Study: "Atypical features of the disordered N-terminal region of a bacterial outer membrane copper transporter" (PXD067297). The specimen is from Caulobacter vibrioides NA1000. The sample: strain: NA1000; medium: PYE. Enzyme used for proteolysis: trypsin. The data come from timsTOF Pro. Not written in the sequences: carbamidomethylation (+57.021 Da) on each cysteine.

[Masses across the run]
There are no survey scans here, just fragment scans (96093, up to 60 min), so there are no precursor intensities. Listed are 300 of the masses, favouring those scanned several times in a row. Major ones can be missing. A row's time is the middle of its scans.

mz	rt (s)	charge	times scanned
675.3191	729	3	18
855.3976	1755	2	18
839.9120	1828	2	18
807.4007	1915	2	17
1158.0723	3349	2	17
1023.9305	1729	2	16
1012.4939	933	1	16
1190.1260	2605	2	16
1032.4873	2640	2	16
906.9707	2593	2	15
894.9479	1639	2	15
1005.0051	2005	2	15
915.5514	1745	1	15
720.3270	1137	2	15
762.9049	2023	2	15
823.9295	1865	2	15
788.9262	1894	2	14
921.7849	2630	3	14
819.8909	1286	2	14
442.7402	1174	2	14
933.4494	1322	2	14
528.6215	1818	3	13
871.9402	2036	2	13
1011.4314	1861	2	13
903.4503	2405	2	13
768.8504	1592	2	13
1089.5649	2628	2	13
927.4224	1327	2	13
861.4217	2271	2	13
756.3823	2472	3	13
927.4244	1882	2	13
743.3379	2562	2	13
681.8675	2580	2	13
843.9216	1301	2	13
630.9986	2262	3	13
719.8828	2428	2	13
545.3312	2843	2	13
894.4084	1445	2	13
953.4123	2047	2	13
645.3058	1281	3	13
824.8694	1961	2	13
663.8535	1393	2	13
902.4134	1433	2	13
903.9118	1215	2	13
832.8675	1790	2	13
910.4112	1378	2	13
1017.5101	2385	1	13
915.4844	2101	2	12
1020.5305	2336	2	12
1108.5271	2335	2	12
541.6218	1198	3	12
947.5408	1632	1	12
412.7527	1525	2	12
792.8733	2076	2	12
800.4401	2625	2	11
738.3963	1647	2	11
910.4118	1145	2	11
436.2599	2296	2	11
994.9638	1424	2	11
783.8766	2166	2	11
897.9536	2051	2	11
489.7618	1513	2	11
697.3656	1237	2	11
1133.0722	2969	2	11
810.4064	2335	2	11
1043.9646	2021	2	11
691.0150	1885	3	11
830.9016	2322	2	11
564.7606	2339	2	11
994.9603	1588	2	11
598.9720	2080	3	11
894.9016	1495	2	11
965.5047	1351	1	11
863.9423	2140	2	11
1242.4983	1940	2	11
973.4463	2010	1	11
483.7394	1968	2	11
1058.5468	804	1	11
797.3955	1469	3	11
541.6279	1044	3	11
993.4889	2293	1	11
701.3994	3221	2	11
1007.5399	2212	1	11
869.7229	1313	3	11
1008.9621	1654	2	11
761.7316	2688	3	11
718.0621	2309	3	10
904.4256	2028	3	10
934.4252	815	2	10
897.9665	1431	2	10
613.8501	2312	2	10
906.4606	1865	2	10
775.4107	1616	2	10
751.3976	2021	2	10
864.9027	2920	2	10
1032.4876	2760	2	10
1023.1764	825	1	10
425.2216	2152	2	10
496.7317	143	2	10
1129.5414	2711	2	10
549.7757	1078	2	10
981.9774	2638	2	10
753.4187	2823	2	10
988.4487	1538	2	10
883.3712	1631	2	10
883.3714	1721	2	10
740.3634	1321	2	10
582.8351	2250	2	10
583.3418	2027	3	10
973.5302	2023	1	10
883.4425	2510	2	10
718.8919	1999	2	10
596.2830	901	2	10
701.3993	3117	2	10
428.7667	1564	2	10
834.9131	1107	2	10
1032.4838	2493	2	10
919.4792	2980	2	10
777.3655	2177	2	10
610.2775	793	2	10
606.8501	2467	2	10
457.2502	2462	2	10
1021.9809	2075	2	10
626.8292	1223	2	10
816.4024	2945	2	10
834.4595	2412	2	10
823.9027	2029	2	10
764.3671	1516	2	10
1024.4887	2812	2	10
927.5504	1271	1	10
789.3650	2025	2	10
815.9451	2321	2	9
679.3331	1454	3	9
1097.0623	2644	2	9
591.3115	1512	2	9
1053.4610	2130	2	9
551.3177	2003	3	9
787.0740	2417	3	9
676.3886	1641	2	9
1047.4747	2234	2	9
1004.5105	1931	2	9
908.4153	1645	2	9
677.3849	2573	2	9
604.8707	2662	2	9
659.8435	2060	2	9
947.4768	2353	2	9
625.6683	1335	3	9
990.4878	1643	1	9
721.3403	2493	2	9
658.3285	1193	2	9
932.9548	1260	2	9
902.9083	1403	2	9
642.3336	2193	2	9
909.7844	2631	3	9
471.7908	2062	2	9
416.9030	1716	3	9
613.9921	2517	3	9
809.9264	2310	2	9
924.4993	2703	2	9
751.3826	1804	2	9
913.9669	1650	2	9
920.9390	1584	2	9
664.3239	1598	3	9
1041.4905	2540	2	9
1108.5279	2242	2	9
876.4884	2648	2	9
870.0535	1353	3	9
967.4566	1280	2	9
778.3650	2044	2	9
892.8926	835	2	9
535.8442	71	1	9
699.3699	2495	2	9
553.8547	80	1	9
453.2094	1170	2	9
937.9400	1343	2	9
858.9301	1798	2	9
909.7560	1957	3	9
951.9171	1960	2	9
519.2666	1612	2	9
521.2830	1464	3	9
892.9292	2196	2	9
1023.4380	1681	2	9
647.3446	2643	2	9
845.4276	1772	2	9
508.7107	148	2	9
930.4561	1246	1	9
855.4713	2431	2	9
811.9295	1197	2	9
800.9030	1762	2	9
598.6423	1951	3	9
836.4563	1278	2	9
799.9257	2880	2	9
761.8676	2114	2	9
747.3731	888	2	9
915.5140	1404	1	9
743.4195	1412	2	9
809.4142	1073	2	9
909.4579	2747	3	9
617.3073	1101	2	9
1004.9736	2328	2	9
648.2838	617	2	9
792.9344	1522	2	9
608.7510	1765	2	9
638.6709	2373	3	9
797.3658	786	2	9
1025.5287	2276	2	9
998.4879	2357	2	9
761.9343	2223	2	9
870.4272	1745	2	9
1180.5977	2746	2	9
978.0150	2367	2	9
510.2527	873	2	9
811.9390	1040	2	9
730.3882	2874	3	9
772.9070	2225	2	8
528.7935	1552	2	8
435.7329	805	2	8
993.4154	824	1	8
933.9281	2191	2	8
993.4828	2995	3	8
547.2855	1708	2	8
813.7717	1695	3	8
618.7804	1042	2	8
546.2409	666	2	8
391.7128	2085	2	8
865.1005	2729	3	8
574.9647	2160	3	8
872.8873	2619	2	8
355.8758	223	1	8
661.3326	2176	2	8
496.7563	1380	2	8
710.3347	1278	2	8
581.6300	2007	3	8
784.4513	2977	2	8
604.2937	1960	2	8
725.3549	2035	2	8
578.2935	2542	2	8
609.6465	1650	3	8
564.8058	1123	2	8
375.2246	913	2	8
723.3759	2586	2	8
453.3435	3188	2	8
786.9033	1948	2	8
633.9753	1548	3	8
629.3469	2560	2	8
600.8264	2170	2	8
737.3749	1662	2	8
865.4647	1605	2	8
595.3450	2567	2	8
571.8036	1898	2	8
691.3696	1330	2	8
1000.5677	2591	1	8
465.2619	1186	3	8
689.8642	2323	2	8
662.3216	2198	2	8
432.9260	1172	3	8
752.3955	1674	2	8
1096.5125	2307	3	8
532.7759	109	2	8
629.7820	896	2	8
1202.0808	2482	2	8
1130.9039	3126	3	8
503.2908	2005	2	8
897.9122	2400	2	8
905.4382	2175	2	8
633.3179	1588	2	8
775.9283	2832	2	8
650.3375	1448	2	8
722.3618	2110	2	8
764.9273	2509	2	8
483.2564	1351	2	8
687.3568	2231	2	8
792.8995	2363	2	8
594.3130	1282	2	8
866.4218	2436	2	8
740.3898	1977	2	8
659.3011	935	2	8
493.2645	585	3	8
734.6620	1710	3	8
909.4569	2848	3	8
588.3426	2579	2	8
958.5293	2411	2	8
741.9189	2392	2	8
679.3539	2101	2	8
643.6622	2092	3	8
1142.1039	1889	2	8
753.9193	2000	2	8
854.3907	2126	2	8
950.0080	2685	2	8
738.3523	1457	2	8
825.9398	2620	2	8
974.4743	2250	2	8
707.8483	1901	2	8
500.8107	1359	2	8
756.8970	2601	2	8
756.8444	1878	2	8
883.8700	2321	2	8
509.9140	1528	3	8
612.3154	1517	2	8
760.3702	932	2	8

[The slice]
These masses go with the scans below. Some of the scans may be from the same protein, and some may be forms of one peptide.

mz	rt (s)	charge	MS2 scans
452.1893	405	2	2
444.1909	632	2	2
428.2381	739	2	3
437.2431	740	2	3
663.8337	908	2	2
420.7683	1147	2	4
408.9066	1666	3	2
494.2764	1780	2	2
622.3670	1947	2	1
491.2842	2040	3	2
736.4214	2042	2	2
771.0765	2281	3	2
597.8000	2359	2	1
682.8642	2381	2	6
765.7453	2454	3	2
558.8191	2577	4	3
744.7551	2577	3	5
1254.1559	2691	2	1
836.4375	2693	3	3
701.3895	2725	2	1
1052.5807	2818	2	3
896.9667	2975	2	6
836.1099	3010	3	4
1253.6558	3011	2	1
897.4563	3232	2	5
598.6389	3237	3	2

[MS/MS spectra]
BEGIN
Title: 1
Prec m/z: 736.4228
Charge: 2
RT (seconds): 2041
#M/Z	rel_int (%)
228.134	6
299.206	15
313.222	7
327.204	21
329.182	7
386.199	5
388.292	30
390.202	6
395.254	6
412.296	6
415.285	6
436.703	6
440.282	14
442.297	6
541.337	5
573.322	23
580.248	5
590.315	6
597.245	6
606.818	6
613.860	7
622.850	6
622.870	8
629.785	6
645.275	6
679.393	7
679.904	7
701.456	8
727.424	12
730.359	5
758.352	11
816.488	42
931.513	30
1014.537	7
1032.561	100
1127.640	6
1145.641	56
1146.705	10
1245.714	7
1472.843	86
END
Top hit: GGLVLTN(deam)DEAIIKK (secure, 99%)
Peak identities:
1032.561  y9
1145.641  y10
816.488  y7
388.292  y3
931.513  y8
573.322  y10^2+
327.204  b4
299.206  a4
440.282  b5
727.424  precursor-18^2+
701.456  y6
613.860  y11-18^2+
679.393  y12^2+
1014.537  y9-18
622.850  y11^2+
1127.640  y10-18
228.134  b3
541.337  b6

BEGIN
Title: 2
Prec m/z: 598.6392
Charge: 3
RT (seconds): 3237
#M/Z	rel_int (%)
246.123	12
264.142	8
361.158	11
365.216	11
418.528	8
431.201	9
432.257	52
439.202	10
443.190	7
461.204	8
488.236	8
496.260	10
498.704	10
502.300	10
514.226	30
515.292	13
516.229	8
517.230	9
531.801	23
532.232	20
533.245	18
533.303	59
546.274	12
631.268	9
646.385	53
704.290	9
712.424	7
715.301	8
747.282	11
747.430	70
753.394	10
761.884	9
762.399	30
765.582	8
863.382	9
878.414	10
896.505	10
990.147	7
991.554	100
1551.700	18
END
Top hit: N(deam)GVPFDTAPFTITSGIR (favoured, 80%)
Peak identities:
991.554  y9
747.430  y7
533.303  y5
646.385  y6
432.257  y4
531.801  y10^2+
515.292  y5-18
365.216  y7-18^2+
753.394  y14-17^2+
761.884  y14^2+
631.268  b6
461.204  int(PFDT)
715.301  b7-17

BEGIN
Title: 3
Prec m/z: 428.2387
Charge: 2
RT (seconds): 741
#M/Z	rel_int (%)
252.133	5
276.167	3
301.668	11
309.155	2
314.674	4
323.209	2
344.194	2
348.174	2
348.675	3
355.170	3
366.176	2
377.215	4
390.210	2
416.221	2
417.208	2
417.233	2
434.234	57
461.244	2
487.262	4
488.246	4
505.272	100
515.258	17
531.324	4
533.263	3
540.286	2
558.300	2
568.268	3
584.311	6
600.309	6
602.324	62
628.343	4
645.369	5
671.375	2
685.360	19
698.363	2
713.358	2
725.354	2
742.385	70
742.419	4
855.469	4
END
Top hit: LGT(-h2o)PAGTTR (probable, 90%)
Peak identities:
505.272  y5
742.385  y8
602.324  y6
434.234  y4
685.360  y7
301.668  y6^2+
584.311  y6-18
252.133  int(T(-h2o)PA)
855.469  precursor
377.215  y3
487.262  y5-18
488.246  y5-17
276.167  y2
461.244  b6-18
725.354  y8-17
417.208  y4-17
309.155  int(GT(-h2o)PA)
416.221  y4-18

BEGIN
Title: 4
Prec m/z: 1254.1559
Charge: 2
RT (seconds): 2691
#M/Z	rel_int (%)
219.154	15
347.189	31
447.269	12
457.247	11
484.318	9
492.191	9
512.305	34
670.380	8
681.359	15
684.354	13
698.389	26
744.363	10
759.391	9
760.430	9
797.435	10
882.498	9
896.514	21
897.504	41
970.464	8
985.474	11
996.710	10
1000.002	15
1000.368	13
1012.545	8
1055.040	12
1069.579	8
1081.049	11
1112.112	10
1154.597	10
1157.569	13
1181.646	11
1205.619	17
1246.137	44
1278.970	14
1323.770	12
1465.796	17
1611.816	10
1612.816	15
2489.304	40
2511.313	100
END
Top hit: VGELIGEVVN(deam)GLAVNGPEGNAAVEAK (favoured, 70%); or VGELIGEVVNGLAVN(deam)GPEGNAAVEAK (outside chance, 15%)
Localization is not certain.
Peak identities, taking the likeliest candidate:
512.305  b5
347.189  y3
896.514  b9
1465.796  b15
1612.816  y17 13C
684.354  y7-18
1055.040  y22^2+
1181.646  b12
797.435  b8
1611.816  y17
759.391  y8

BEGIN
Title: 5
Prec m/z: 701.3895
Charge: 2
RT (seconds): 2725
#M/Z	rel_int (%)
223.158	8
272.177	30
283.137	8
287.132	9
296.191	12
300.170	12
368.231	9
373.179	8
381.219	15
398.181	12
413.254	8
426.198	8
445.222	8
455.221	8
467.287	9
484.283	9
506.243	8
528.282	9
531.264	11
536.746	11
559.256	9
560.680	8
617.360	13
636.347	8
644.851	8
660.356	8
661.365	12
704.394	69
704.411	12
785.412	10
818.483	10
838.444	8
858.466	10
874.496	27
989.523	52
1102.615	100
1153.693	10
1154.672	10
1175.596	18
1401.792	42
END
Top hit: LWLDGLSASQIAK (secure, 99%)
Peak identities:
1102.615  y11
704.394  y7
989.523  y10
272.177  a2
874.496  y9
617.360  y6
300.170  b2
785.412  b7
287.132  int(ASQ)
528.282  b4
413.254  b3
838.444  b8-18
644.851  y12^2+

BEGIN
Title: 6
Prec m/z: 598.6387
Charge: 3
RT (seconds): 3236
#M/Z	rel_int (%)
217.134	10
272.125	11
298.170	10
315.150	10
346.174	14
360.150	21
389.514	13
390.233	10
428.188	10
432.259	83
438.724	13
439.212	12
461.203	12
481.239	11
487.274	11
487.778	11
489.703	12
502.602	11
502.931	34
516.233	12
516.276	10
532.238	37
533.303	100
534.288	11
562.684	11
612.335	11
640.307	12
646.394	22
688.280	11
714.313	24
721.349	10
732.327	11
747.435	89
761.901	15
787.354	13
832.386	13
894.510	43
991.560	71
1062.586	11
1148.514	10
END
Top hit: N(deam)GVPFDTAPFTITSGIR (probable, 95%)
Peak identities:
533.303  y5
747.435  y7
432.259  y4
991.560  y9
894.510  y8
532.238  int(PFDTA)
714.313  b7-18
646.394  y6
761.901  y14^2+
461.203  int(PFDT)
487.778  y9-17^2+
272.125  b3
732.327  b7
487.274  y9-18^2+
1062.586  y10
1148.514  b11
516.276  y5-17

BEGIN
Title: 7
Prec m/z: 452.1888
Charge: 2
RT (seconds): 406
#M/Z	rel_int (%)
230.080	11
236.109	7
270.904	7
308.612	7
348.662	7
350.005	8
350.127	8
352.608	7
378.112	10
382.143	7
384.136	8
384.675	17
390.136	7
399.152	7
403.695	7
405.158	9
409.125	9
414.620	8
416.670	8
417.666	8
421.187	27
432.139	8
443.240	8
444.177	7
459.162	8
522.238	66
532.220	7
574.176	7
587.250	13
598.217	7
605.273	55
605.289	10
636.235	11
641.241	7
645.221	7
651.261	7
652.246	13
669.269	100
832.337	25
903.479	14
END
Top hit: AYM(ox)TCNK (secure, 99%)
Peak identities:
669.269  y5
522.238  y4
605.273  y5-64
421.187  y3
832.337  y6
652.246  y5-17
416.670  y6^2+
382.143  b3
651.261  y5-18

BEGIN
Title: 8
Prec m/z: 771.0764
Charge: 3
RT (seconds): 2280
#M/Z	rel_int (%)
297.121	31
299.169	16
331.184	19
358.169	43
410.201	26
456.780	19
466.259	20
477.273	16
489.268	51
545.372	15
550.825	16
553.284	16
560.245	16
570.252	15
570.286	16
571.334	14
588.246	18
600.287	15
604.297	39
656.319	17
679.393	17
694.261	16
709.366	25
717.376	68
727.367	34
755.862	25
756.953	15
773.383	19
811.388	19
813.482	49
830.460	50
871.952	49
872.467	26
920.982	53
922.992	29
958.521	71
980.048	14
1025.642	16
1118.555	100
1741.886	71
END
Top hit: SGVNIVSGGTDSHLM(ox)LVDLRPK (uncertain, 60%)
Peak identities:
1741.886  y16
920.982  y17^2+
358.169  b4
550.825  y9^2+

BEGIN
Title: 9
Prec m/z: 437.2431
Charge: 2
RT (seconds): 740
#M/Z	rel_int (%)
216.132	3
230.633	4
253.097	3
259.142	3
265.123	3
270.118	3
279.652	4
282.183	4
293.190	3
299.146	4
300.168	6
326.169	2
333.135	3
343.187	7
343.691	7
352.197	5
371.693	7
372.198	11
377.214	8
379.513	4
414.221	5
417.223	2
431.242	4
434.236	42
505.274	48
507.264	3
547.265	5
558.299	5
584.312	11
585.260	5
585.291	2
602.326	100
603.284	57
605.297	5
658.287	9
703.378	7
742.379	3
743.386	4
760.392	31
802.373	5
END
Relative to scan 3, the neutral mass is about 18.01 Da heavier. The peaks in common include that scan's y3, y4, y5 and y6. Shifted by that mass: that scan's y7 to 703.378, y8 to 760.392.
Top hit: LGTPAGTTR (secure, 99%)
Peak identities:
602.326  y6
505.274  y5
434.236  y4
760.392  y8
584.312  y6-18
377.214  y3
703.378  y7
371.693  y8-18^2+
343.187  y7-18^2+
352.197  y7^2+
742.379  y8-18
259.142  y2-17
585.291  y6-17

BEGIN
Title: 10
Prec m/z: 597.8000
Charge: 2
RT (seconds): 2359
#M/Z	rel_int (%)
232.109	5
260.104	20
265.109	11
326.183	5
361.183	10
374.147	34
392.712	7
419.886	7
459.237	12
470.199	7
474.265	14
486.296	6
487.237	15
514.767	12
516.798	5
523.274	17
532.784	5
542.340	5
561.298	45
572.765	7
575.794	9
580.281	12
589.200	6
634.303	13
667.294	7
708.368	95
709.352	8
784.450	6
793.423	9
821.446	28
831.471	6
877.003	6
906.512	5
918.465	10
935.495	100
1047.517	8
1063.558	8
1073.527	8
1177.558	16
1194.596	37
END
Top hit: MQNLFSLEGR (secure, 99%)
Peak identities:
935.495  y8
708.368  y6
561.298  y5
1194.596  precursor
374.147  b3
821.446  y7
260.104  b2
523.274  y9-18^2+
487.237  b4
474.265  y4
634.303  b5
459.237  y8-18^2+
361.183  y3
918.465  y8-17
1063.558  y9
470.199  b4-17
232.109  a2

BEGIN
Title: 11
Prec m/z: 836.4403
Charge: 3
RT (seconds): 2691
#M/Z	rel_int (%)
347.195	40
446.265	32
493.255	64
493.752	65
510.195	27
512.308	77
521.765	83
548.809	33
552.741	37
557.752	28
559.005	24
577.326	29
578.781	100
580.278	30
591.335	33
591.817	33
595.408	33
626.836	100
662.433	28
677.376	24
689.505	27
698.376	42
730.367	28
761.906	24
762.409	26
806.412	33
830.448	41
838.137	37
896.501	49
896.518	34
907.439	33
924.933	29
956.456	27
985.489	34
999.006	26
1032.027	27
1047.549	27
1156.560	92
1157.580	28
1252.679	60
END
Top hit: VGELIGEVVN(deam)GLAVNGPEGNAAVEAK (probable, 85%)
Peak identities:
578.781  y12^2+
1156.560  y12
521.765  y11^2+
512.308  b5
493.752  y10^2+ 13C
493.255  y10^2+
1252.679  b13
896.501  b9
698.376  b7
830.448  precursor-18^3+
347.195  y3
985.489  y10
806.412  y17^2+
446.265  y4

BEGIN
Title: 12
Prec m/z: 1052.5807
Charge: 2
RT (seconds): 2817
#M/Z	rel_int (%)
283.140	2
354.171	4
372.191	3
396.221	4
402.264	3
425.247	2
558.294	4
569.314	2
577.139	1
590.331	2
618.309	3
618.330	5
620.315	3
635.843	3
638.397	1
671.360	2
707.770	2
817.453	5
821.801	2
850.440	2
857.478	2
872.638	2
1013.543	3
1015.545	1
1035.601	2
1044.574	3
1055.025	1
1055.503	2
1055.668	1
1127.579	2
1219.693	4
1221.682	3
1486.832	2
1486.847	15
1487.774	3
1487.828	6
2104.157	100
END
Top hit: VNSAVFPGLQGGPLEHVIAAK (probable, 90%)
Peak identities:
2104.157  precursor
817.453  y16^2+
618.330  b6
354.171  b4-18
1219.693  y12
1013.543  b10
402.264  y4
372.191  b4
590.331  a6
1486.832  y15
283.140  b3-18
1127.579  b12
638.397  y6

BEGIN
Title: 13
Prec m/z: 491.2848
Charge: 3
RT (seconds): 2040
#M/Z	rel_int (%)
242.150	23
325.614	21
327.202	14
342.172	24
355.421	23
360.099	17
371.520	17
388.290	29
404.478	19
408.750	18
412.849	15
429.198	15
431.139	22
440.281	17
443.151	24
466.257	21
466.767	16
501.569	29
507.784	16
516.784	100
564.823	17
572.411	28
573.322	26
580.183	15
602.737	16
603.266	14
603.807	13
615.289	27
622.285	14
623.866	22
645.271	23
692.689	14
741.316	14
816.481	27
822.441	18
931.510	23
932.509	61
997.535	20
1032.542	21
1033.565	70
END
Same neutral mass as scan 1, at another charge and at about the same time. The peaks in common include scan 1's b4, b5, y3, y7, y8, y9 and y10^2+.
Top hit: GGLVLTN(deam)DEAIIKK (probable, 85%)
Peak identities:
516.784  y9^2+
388.290  y3
572.411  y5
816.481  y7
573.322  y10^2+
931.510  y8
431.139  int(N(deam)DEA)
1032.542  y9
466.257  y8^2+
408.750  y7^2+
440.281  b5
507.784  y9-18^2+
429.198  int(DEAI)
327.202  b4

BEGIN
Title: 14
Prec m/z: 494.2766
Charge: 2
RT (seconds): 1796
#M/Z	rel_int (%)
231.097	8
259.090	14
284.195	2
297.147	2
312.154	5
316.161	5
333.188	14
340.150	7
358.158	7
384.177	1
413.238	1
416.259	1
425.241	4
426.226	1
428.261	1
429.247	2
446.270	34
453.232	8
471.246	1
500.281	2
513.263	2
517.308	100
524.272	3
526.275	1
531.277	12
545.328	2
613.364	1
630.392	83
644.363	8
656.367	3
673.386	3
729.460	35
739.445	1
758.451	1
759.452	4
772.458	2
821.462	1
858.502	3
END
Top hit: EEVLALTGR (secure, 99%)
Peak identities:
517.308  y5
630.392  y6
729.460  y7
446.270  y4
259.090  b2
333.188  y3
231.097  a2
453.232  b4-18
340.150  b3-18
358.158  b3
316.161  y3-17
524.272  b5-18
858.502  y8
500.281  y5-17
284.195  int(VLA)
429.247  y4-17
413.238  int(EVLA)
471.246  b4
613.364  y6-17
428.261  y4-18

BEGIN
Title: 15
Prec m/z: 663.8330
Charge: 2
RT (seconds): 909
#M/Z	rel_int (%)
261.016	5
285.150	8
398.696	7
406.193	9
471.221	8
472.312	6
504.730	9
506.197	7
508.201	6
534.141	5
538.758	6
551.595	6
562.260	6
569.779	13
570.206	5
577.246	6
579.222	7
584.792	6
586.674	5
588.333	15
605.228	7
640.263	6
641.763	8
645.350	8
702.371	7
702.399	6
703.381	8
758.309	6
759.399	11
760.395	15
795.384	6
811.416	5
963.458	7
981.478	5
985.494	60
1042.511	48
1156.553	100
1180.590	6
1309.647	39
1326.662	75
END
Top hit: AVNGPEGNAAVEAK (probable, 90%)
Peak identities:
1156.553  y12
1326.662  precursor
985.494  y10
1042.511  y11
588.333  y6
569.779  y12-18^2+
759.399  y8
285.150  b3
963.458  b11-17
702.371  y7

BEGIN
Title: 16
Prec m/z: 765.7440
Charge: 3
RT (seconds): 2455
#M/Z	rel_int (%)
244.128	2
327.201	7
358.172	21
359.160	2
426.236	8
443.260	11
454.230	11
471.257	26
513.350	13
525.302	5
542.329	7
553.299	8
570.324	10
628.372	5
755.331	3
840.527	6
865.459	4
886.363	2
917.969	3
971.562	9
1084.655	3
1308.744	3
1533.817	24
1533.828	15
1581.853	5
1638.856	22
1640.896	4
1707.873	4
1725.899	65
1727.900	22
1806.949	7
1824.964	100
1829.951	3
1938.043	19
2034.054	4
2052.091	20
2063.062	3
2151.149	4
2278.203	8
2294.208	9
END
Top hit: SGVNIVSGGTDSHLMLVDLRPK (secure, 99%)
Peak identities:
1824.964  y17
1725.899  y16
471.257  b5
1638.856  y15
358.172  b4
1938.043  y18
513.350  y4
443.260  a5
454.230  b5-17
570.324  b6
971.562  y8
553.299  b6-17
327.201  int(VNI)
542.329  a6
1806.949  y17-18
840.527  y7
1581.853  y14
628.372  y5
2034.054  b20-18
2151.149  y20
1707.873  y16-18
1308.744  y11
1084.655  y9
244.128  b3

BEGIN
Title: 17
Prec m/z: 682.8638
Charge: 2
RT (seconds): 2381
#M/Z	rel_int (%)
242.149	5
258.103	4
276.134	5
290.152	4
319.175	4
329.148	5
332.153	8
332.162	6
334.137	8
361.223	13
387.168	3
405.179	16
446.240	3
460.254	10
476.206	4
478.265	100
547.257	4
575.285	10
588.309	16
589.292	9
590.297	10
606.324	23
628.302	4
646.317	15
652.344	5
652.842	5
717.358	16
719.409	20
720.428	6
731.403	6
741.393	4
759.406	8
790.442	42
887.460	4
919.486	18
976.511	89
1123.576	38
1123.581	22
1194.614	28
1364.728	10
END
Top hit: AVAFGEALQPSFK (secure, 99%)
Peak identities:
478.265  y4
976.511  y9
790.442  y7
1123.576  y10
1194.614  y11
606.324  y5
719.409  y6
919.486  y8
405.179  int(AFGE)
588.309  y5-18
646.317  b7
1364.728  precursor
460.254  y4-18
575.285  b6
589.292  y5-17
759.406  b8
334.137  int(FGE)
731.403  a8
332.162  int(PSF)
276.134  int(AFG)
242.149  b3
741.393  b8-18
887.460  b9
628.302  b7-18
446.240  b5

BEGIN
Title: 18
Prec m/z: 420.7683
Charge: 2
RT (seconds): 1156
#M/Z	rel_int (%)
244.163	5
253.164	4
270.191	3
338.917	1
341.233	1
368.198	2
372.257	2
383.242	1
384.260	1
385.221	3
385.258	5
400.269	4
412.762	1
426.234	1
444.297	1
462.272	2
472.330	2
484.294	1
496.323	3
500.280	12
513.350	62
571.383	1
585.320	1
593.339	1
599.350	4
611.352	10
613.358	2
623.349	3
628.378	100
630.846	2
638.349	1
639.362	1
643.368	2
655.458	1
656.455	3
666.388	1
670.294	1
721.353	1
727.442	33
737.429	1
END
Top hit: LVDLRPK (secure, 99%)
Peak identities:
628.378  y5
513.350  y4
727.442  y6
611.352  y5-17
244.163  y2
400.269  y3
270.191  int(LR)
385.221  int(DLR)
496.323  y4-17
383.242  y3-17

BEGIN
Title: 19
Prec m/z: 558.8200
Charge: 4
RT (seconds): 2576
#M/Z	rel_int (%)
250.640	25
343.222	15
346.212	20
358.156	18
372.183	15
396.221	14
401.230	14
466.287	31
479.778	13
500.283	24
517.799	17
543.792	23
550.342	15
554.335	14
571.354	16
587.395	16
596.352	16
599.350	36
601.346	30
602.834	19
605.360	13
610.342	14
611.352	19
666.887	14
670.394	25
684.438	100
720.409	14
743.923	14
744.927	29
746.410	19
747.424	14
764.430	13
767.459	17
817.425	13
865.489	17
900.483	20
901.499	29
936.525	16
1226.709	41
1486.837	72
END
Top hit: KVNSAVFPGLQGGPLEHVIAAK (probable, 90%)
Peak identities:
1486.837  y15
599.350  b6
601.346  y12-18^2+
250.640  b5^2+
500.283  b5
900.483  b9
746.410  b7
517.799  y10^2+
571.354  a6
743.923  y15^2+
396.221  int(PGLQ)
610.342  y12^2+
666.887  y13^2+

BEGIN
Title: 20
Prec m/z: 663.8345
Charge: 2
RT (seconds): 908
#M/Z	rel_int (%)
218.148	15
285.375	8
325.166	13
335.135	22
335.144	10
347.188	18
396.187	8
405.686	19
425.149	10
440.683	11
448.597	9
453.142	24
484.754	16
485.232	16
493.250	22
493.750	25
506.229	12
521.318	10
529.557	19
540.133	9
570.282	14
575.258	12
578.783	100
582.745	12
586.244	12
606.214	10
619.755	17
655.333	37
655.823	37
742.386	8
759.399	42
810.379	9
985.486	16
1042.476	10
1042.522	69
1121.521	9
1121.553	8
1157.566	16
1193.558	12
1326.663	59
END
Same precursor as scan 15 and at about the same time. The peaks in common include that scan's y8, y10 and y11.
Top hit: AVNGPEGNAAVEAK (secure, 99%)
Peak identities:
578.783  y12^2+
1042.522  y11
1326.663  precursor
759.399  y8
655.333  precursor-17^2+
493.750  y10^2+ 13C
493.250  y10^2+
347.188  y3
985.486  y10
218.148  y2
810.379  b9
742.386  y8-17

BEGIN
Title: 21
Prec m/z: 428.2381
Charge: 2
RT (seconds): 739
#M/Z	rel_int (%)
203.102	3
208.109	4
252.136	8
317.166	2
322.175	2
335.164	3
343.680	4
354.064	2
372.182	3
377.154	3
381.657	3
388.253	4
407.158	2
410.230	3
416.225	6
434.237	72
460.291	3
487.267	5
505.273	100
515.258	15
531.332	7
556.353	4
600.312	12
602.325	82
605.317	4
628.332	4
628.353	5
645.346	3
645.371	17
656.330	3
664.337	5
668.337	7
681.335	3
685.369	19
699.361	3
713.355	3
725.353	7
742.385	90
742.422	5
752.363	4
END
Same precursor as scan 3 and at about the same time. Recurring here: that scan's y4, y5, y6, y7 and y8.
Top hit: LGT(-h2o)PAGTTR (probable, 90%)
Peak identities:
505.273  y5
742.385  y8
602.325  y6
434.237  y4
685.369  y7
252.136  int(T(-h2o)PA)
725.353  y8-17
668.337  y7-17
416.225  y4-18
487.267  y5-18
203.102  int(TT)

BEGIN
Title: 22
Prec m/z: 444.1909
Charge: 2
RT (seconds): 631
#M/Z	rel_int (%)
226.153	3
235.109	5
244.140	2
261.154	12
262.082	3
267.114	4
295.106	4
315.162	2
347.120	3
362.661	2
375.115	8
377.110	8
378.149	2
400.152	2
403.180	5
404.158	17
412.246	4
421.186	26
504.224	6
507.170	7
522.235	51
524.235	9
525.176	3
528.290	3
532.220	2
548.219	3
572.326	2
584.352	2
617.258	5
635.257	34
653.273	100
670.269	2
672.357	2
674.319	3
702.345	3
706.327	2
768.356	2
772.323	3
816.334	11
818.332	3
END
Against scan 7, the neutral mass is about 16.00 Da lighter. Shared peaks include that scan's y3 and y4. Shifted by that mass: scan 7's y5 to 653.273, y6 to 816.334.
Top hit: AYMTCNK (secure, 99%)
Peak identities:
653.273  y5
522.235  y4
635.257  y5-18
421.186  y3
404.158  y3-17
261.154  y2
816.334  y6
507.170  int(MTCN)
504.224  y4-18
235.109  b2
400.152  y6-17^2+

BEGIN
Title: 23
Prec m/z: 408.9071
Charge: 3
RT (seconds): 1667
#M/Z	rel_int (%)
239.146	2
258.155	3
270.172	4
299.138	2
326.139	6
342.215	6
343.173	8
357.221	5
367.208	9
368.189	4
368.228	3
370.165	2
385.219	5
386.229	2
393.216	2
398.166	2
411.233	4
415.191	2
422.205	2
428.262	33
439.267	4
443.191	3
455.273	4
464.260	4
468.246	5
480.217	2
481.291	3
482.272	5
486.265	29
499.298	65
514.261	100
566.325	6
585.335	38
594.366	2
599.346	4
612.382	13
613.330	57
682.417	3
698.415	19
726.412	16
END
Top hit: VREEVLALT(-h2o)GR (probable, 85%)
Peak identities:
514.261  b4
499.298  y5
613.330  b5
585.335  a5
428.262  y4
486.265  a4
698.415  a6
726.412  b6
612.382  y6
367.208  b3-18
357.221  a3
385.219  b3
482.272  y5-17
411.233  y4-17
368.189  b3-17
481.291  y5-18
594.366  y6-18
415.191  int(REE)

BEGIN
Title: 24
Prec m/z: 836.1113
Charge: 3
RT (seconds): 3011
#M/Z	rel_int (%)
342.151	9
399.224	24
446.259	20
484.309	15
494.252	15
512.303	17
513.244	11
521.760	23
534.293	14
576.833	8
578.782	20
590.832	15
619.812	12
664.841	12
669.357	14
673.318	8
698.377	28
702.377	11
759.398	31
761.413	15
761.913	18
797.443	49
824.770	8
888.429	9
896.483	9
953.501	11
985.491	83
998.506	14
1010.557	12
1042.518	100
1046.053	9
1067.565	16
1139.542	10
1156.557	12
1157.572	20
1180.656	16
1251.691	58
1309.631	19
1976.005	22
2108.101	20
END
Against scan 11, this peptide measures about 0.99 Da lighter. The peaks in common include scan 11's b5, b7, y4, y10, y11^2+, y12 and y12^2+. Shifted by that mass: that scan's b13 to 1251.691.
Top hit: VGELIGEVVNGLAVNGPEGNAAVEAK (secure, 99%)
Peak identities:
1042.518  y11
985.491  y10
1251.691  b13
797.443  b8
759.398  y8
698.377  b7
399.224  b4
521.760  y11^2+
2108.101  y22
578.782  y12^2+
446.259  y4
1309.631  y14-17
512.303  b5
1067.565  b11
1180.656  b12
484.309  a5
1010.557  b10
619.812  y13-17^2+
1156.557  y12
513.244  y11-17^2+
702.377  y7
1139.542  y12-17
888.429  y9

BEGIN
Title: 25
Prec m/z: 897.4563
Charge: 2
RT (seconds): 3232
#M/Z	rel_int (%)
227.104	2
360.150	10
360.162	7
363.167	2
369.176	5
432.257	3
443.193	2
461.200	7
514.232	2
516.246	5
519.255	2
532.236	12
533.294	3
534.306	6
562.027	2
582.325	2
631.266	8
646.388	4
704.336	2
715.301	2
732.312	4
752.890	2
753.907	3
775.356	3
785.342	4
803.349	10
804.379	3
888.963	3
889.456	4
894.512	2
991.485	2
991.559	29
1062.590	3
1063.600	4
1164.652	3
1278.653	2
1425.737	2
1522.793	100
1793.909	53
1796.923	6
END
Same neutral mass as scan 6, at another charge and at about the same time. Shared peaks include that scan's b7, y4, y6, y8, y9 and y10.
Top hit: N(deam)GVPFDTAPFTITSGIR (probable, 95%)
Peak identities:
1522.793  y14
1793.909  precursor
991.559  y9
532.236  int(PFDTA)
803.349  b8
631.266  b6
461.200  int(PFDT)
369.176  b4
516.246  b5
785.342  b8-18
646.388  y6
732.312  b7
775.356  a8
1062.590  y10
432.257  y4
1425.737  y13
894.512  y8
582.325  y11^2+
715.301  b7-17
752.890  y14-18^2+
1278.653  y12

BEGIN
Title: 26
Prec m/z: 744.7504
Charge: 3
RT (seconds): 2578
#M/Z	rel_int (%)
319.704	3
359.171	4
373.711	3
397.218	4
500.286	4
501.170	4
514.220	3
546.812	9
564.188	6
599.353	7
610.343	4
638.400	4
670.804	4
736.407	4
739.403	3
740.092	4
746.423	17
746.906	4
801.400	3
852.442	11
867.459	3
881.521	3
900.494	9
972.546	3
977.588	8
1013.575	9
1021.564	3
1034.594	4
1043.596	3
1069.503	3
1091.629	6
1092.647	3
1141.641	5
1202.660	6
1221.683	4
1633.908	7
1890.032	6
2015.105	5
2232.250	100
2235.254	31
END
Same neutral mass as scan 19, at another charge and at about the same time. Recurring here: scan 19's b5, b6, b7, b9 and y12^2+.
Top hit: KVNSAVFPGLQGGPLEHVIAAK (secure, 99%)
Peak identities:
2232.250  precursor
746.423  b7
1013.575  b10
900.494  b9
977.588  y9
599.353  b6
1633.908  y16
1091.629  y11
1202.660  y12-17
1141.641  b11
2015.105  b20
638.400  y6
1034.594  y10
500.286  b5
610.343  y12^2+
972.546  b19^2+
1043.596  b21^2+
373.711  b7^2+
319.704  y6^2+

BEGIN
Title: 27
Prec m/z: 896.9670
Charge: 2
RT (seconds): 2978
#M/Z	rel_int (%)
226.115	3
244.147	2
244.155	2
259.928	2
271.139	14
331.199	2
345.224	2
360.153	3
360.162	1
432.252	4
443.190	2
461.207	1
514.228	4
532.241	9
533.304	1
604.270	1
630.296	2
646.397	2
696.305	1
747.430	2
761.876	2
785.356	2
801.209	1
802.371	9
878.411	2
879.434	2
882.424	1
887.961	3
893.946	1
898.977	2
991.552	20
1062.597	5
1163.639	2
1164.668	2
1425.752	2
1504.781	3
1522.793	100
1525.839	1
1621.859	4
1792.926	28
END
Compared with scan 6, this peptide measures about 0.97 Da lighter. Recurring here: that scan's y4, y5, y6, y7, y9 and y10.
Top hit: NGVPFDTAPFTITSGIR (secure, 99%)
Peak identities:
1522.793  y14
1792.926  precursor
991.552  y9
271.139  b3
532.241  int(PFDTA)
802.371  b8
1062.597  y10
432.252  y4
1621.859  y15
360.153  int(PFD)
1504.781  y14-18
887.961  precursor-18^2+
630.296  b6
345.224  y3
1425.752  y13
747.430  y7
646.397  y6
1163.639  y11
785.356  b8-17
533.304  y5

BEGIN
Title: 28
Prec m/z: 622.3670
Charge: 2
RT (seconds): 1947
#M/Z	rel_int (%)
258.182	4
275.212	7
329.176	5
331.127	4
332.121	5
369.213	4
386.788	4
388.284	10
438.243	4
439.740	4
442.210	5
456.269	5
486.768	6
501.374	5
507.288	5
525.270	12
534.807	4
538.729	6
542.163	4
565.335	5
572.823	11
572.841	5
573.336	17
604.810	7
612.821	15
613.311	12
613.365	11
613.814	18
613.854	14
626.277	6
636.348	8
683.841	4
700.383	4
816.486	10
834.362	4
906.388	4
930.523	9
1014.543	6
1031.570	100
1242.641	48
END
Top hit: VLTNDEAIIKK (secure, 99%)
Peak identities:
1031.570  y9
613.854  precursor-17^2+
525.270  b5-18
613.365  precursor-18^2+
388.284  y3
816.486  y7
930.523  y8
275.212  y2
1014.543  y9-17
507.288  y9-18^2+
501.374  y4
572.841  y10^2+
331.127  int(TND)
258.182  y2-17

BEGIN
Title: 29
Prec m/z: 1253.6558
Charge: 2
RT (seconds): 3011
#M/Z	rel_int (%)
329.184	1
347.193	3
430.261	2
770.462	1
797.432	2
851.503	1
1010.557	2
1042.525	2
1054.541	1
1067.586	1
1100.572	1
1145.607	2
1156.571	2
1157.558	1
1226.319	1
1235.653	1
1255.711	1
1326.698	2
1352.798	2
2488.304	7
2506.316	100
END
The same neutral mass as scan 24, in a different charge state and at about the same time. Shared peaks include scan 24's b8, b10, b11, y11 and y12.
Top hit: VGELIGEVVNGLAVNGPEGNAAVEAK (probable, 90%)
Peak identities:
2506.316  precursor
347.193  y3
797.432  b8
1010.557  b10
1326.698  y14
1042.525  y11
1156.571  y12
329.184  y3-18
1067.586  b11
1054.541  y22^2+

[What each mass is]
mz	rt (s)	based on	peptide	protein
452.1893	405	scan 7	AYM(ox)TCNK	glyA
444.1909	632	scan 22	AYMTCNK	glyA
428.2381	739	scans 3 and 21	LGT(-h2o)PAGTTR	glyA
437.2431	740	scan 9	LGTPAGTTR	glyA
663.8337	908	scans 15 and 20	AVNGPEGNAAVEAK	glyA
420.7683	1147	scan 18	LVDLRPK	glyA
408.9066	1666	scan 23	VREEVLALT(-h2o)GR	glyA
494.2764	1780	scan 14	EEVLALTGR	glyA
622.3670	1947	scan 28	VLTNDEAIIKK	glyA
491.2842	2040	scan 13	GGLVLTN(deam)DEAIIKK	glyA
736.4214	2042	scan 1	GGLVLTN(deam)DEAIIKK	glyA
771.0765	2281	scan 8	SGVNIVSGGTDSHLM(ox)LVDLRPK (uncertain)	glyA, if the peptide is right
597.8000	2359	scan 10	MQNLFSLEGR	D-xylose 1-dehydrogenase (A0A0H3C8G0)
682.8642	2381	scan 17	AVAFGEALQPSFK	glyA
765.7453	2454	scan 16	SGVNIVSGGTDSHLMLVDLRPK	glyA
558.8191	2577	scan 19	KVNSAVFPGLQGGPLEHVIAAK	glyA
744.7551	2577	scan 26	KVNSAVFPGLQGGPLEHVIAAK	glyA
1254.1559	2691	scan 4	VGELIGEVVN(deam)GLAVNGPEGNAAVEAK (site uncertain)	glyA
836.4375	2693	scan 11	VGELIGEVVN(deam)GLAVNGPEGNAAVEAK	glyA
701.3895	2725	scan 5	LWLDGLSASQIAK	gcrA
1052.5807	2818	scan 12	VNSAVFPGLQGGPLEHVIAAK	glyA
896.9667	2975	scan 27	NGVPFDTAPFTITSGIR	glyA
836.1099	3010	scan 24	VGELIGEVVNGLAVNGPEGNAAVEAK	glyA
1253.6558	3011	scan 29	VGELIGEVVNGLAVNGPEGNAAVEAK	glyA
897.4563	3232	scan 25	N(deam)GVPFDTAPFTITSGIR	glyA
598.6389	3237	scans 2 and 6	N(deam)GVPFDTAPFTITSGIR	glyA

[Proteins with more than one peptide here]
- Scans 1, 3, 4, 6, 7, 9, 11, 12, 13, 14, 15, 16, 17, 18, 19, 20, 21, 22, 23, 24, 25, 26, 27, 28 and 29: 14 peptides of Serine hydroxymethyltransferase (glyA, Q9A8J6). These scans cover residues 244-291, 311-332, 346-378 and 388-424 of its 429 residues. Scans 2 and 8 may belong here too.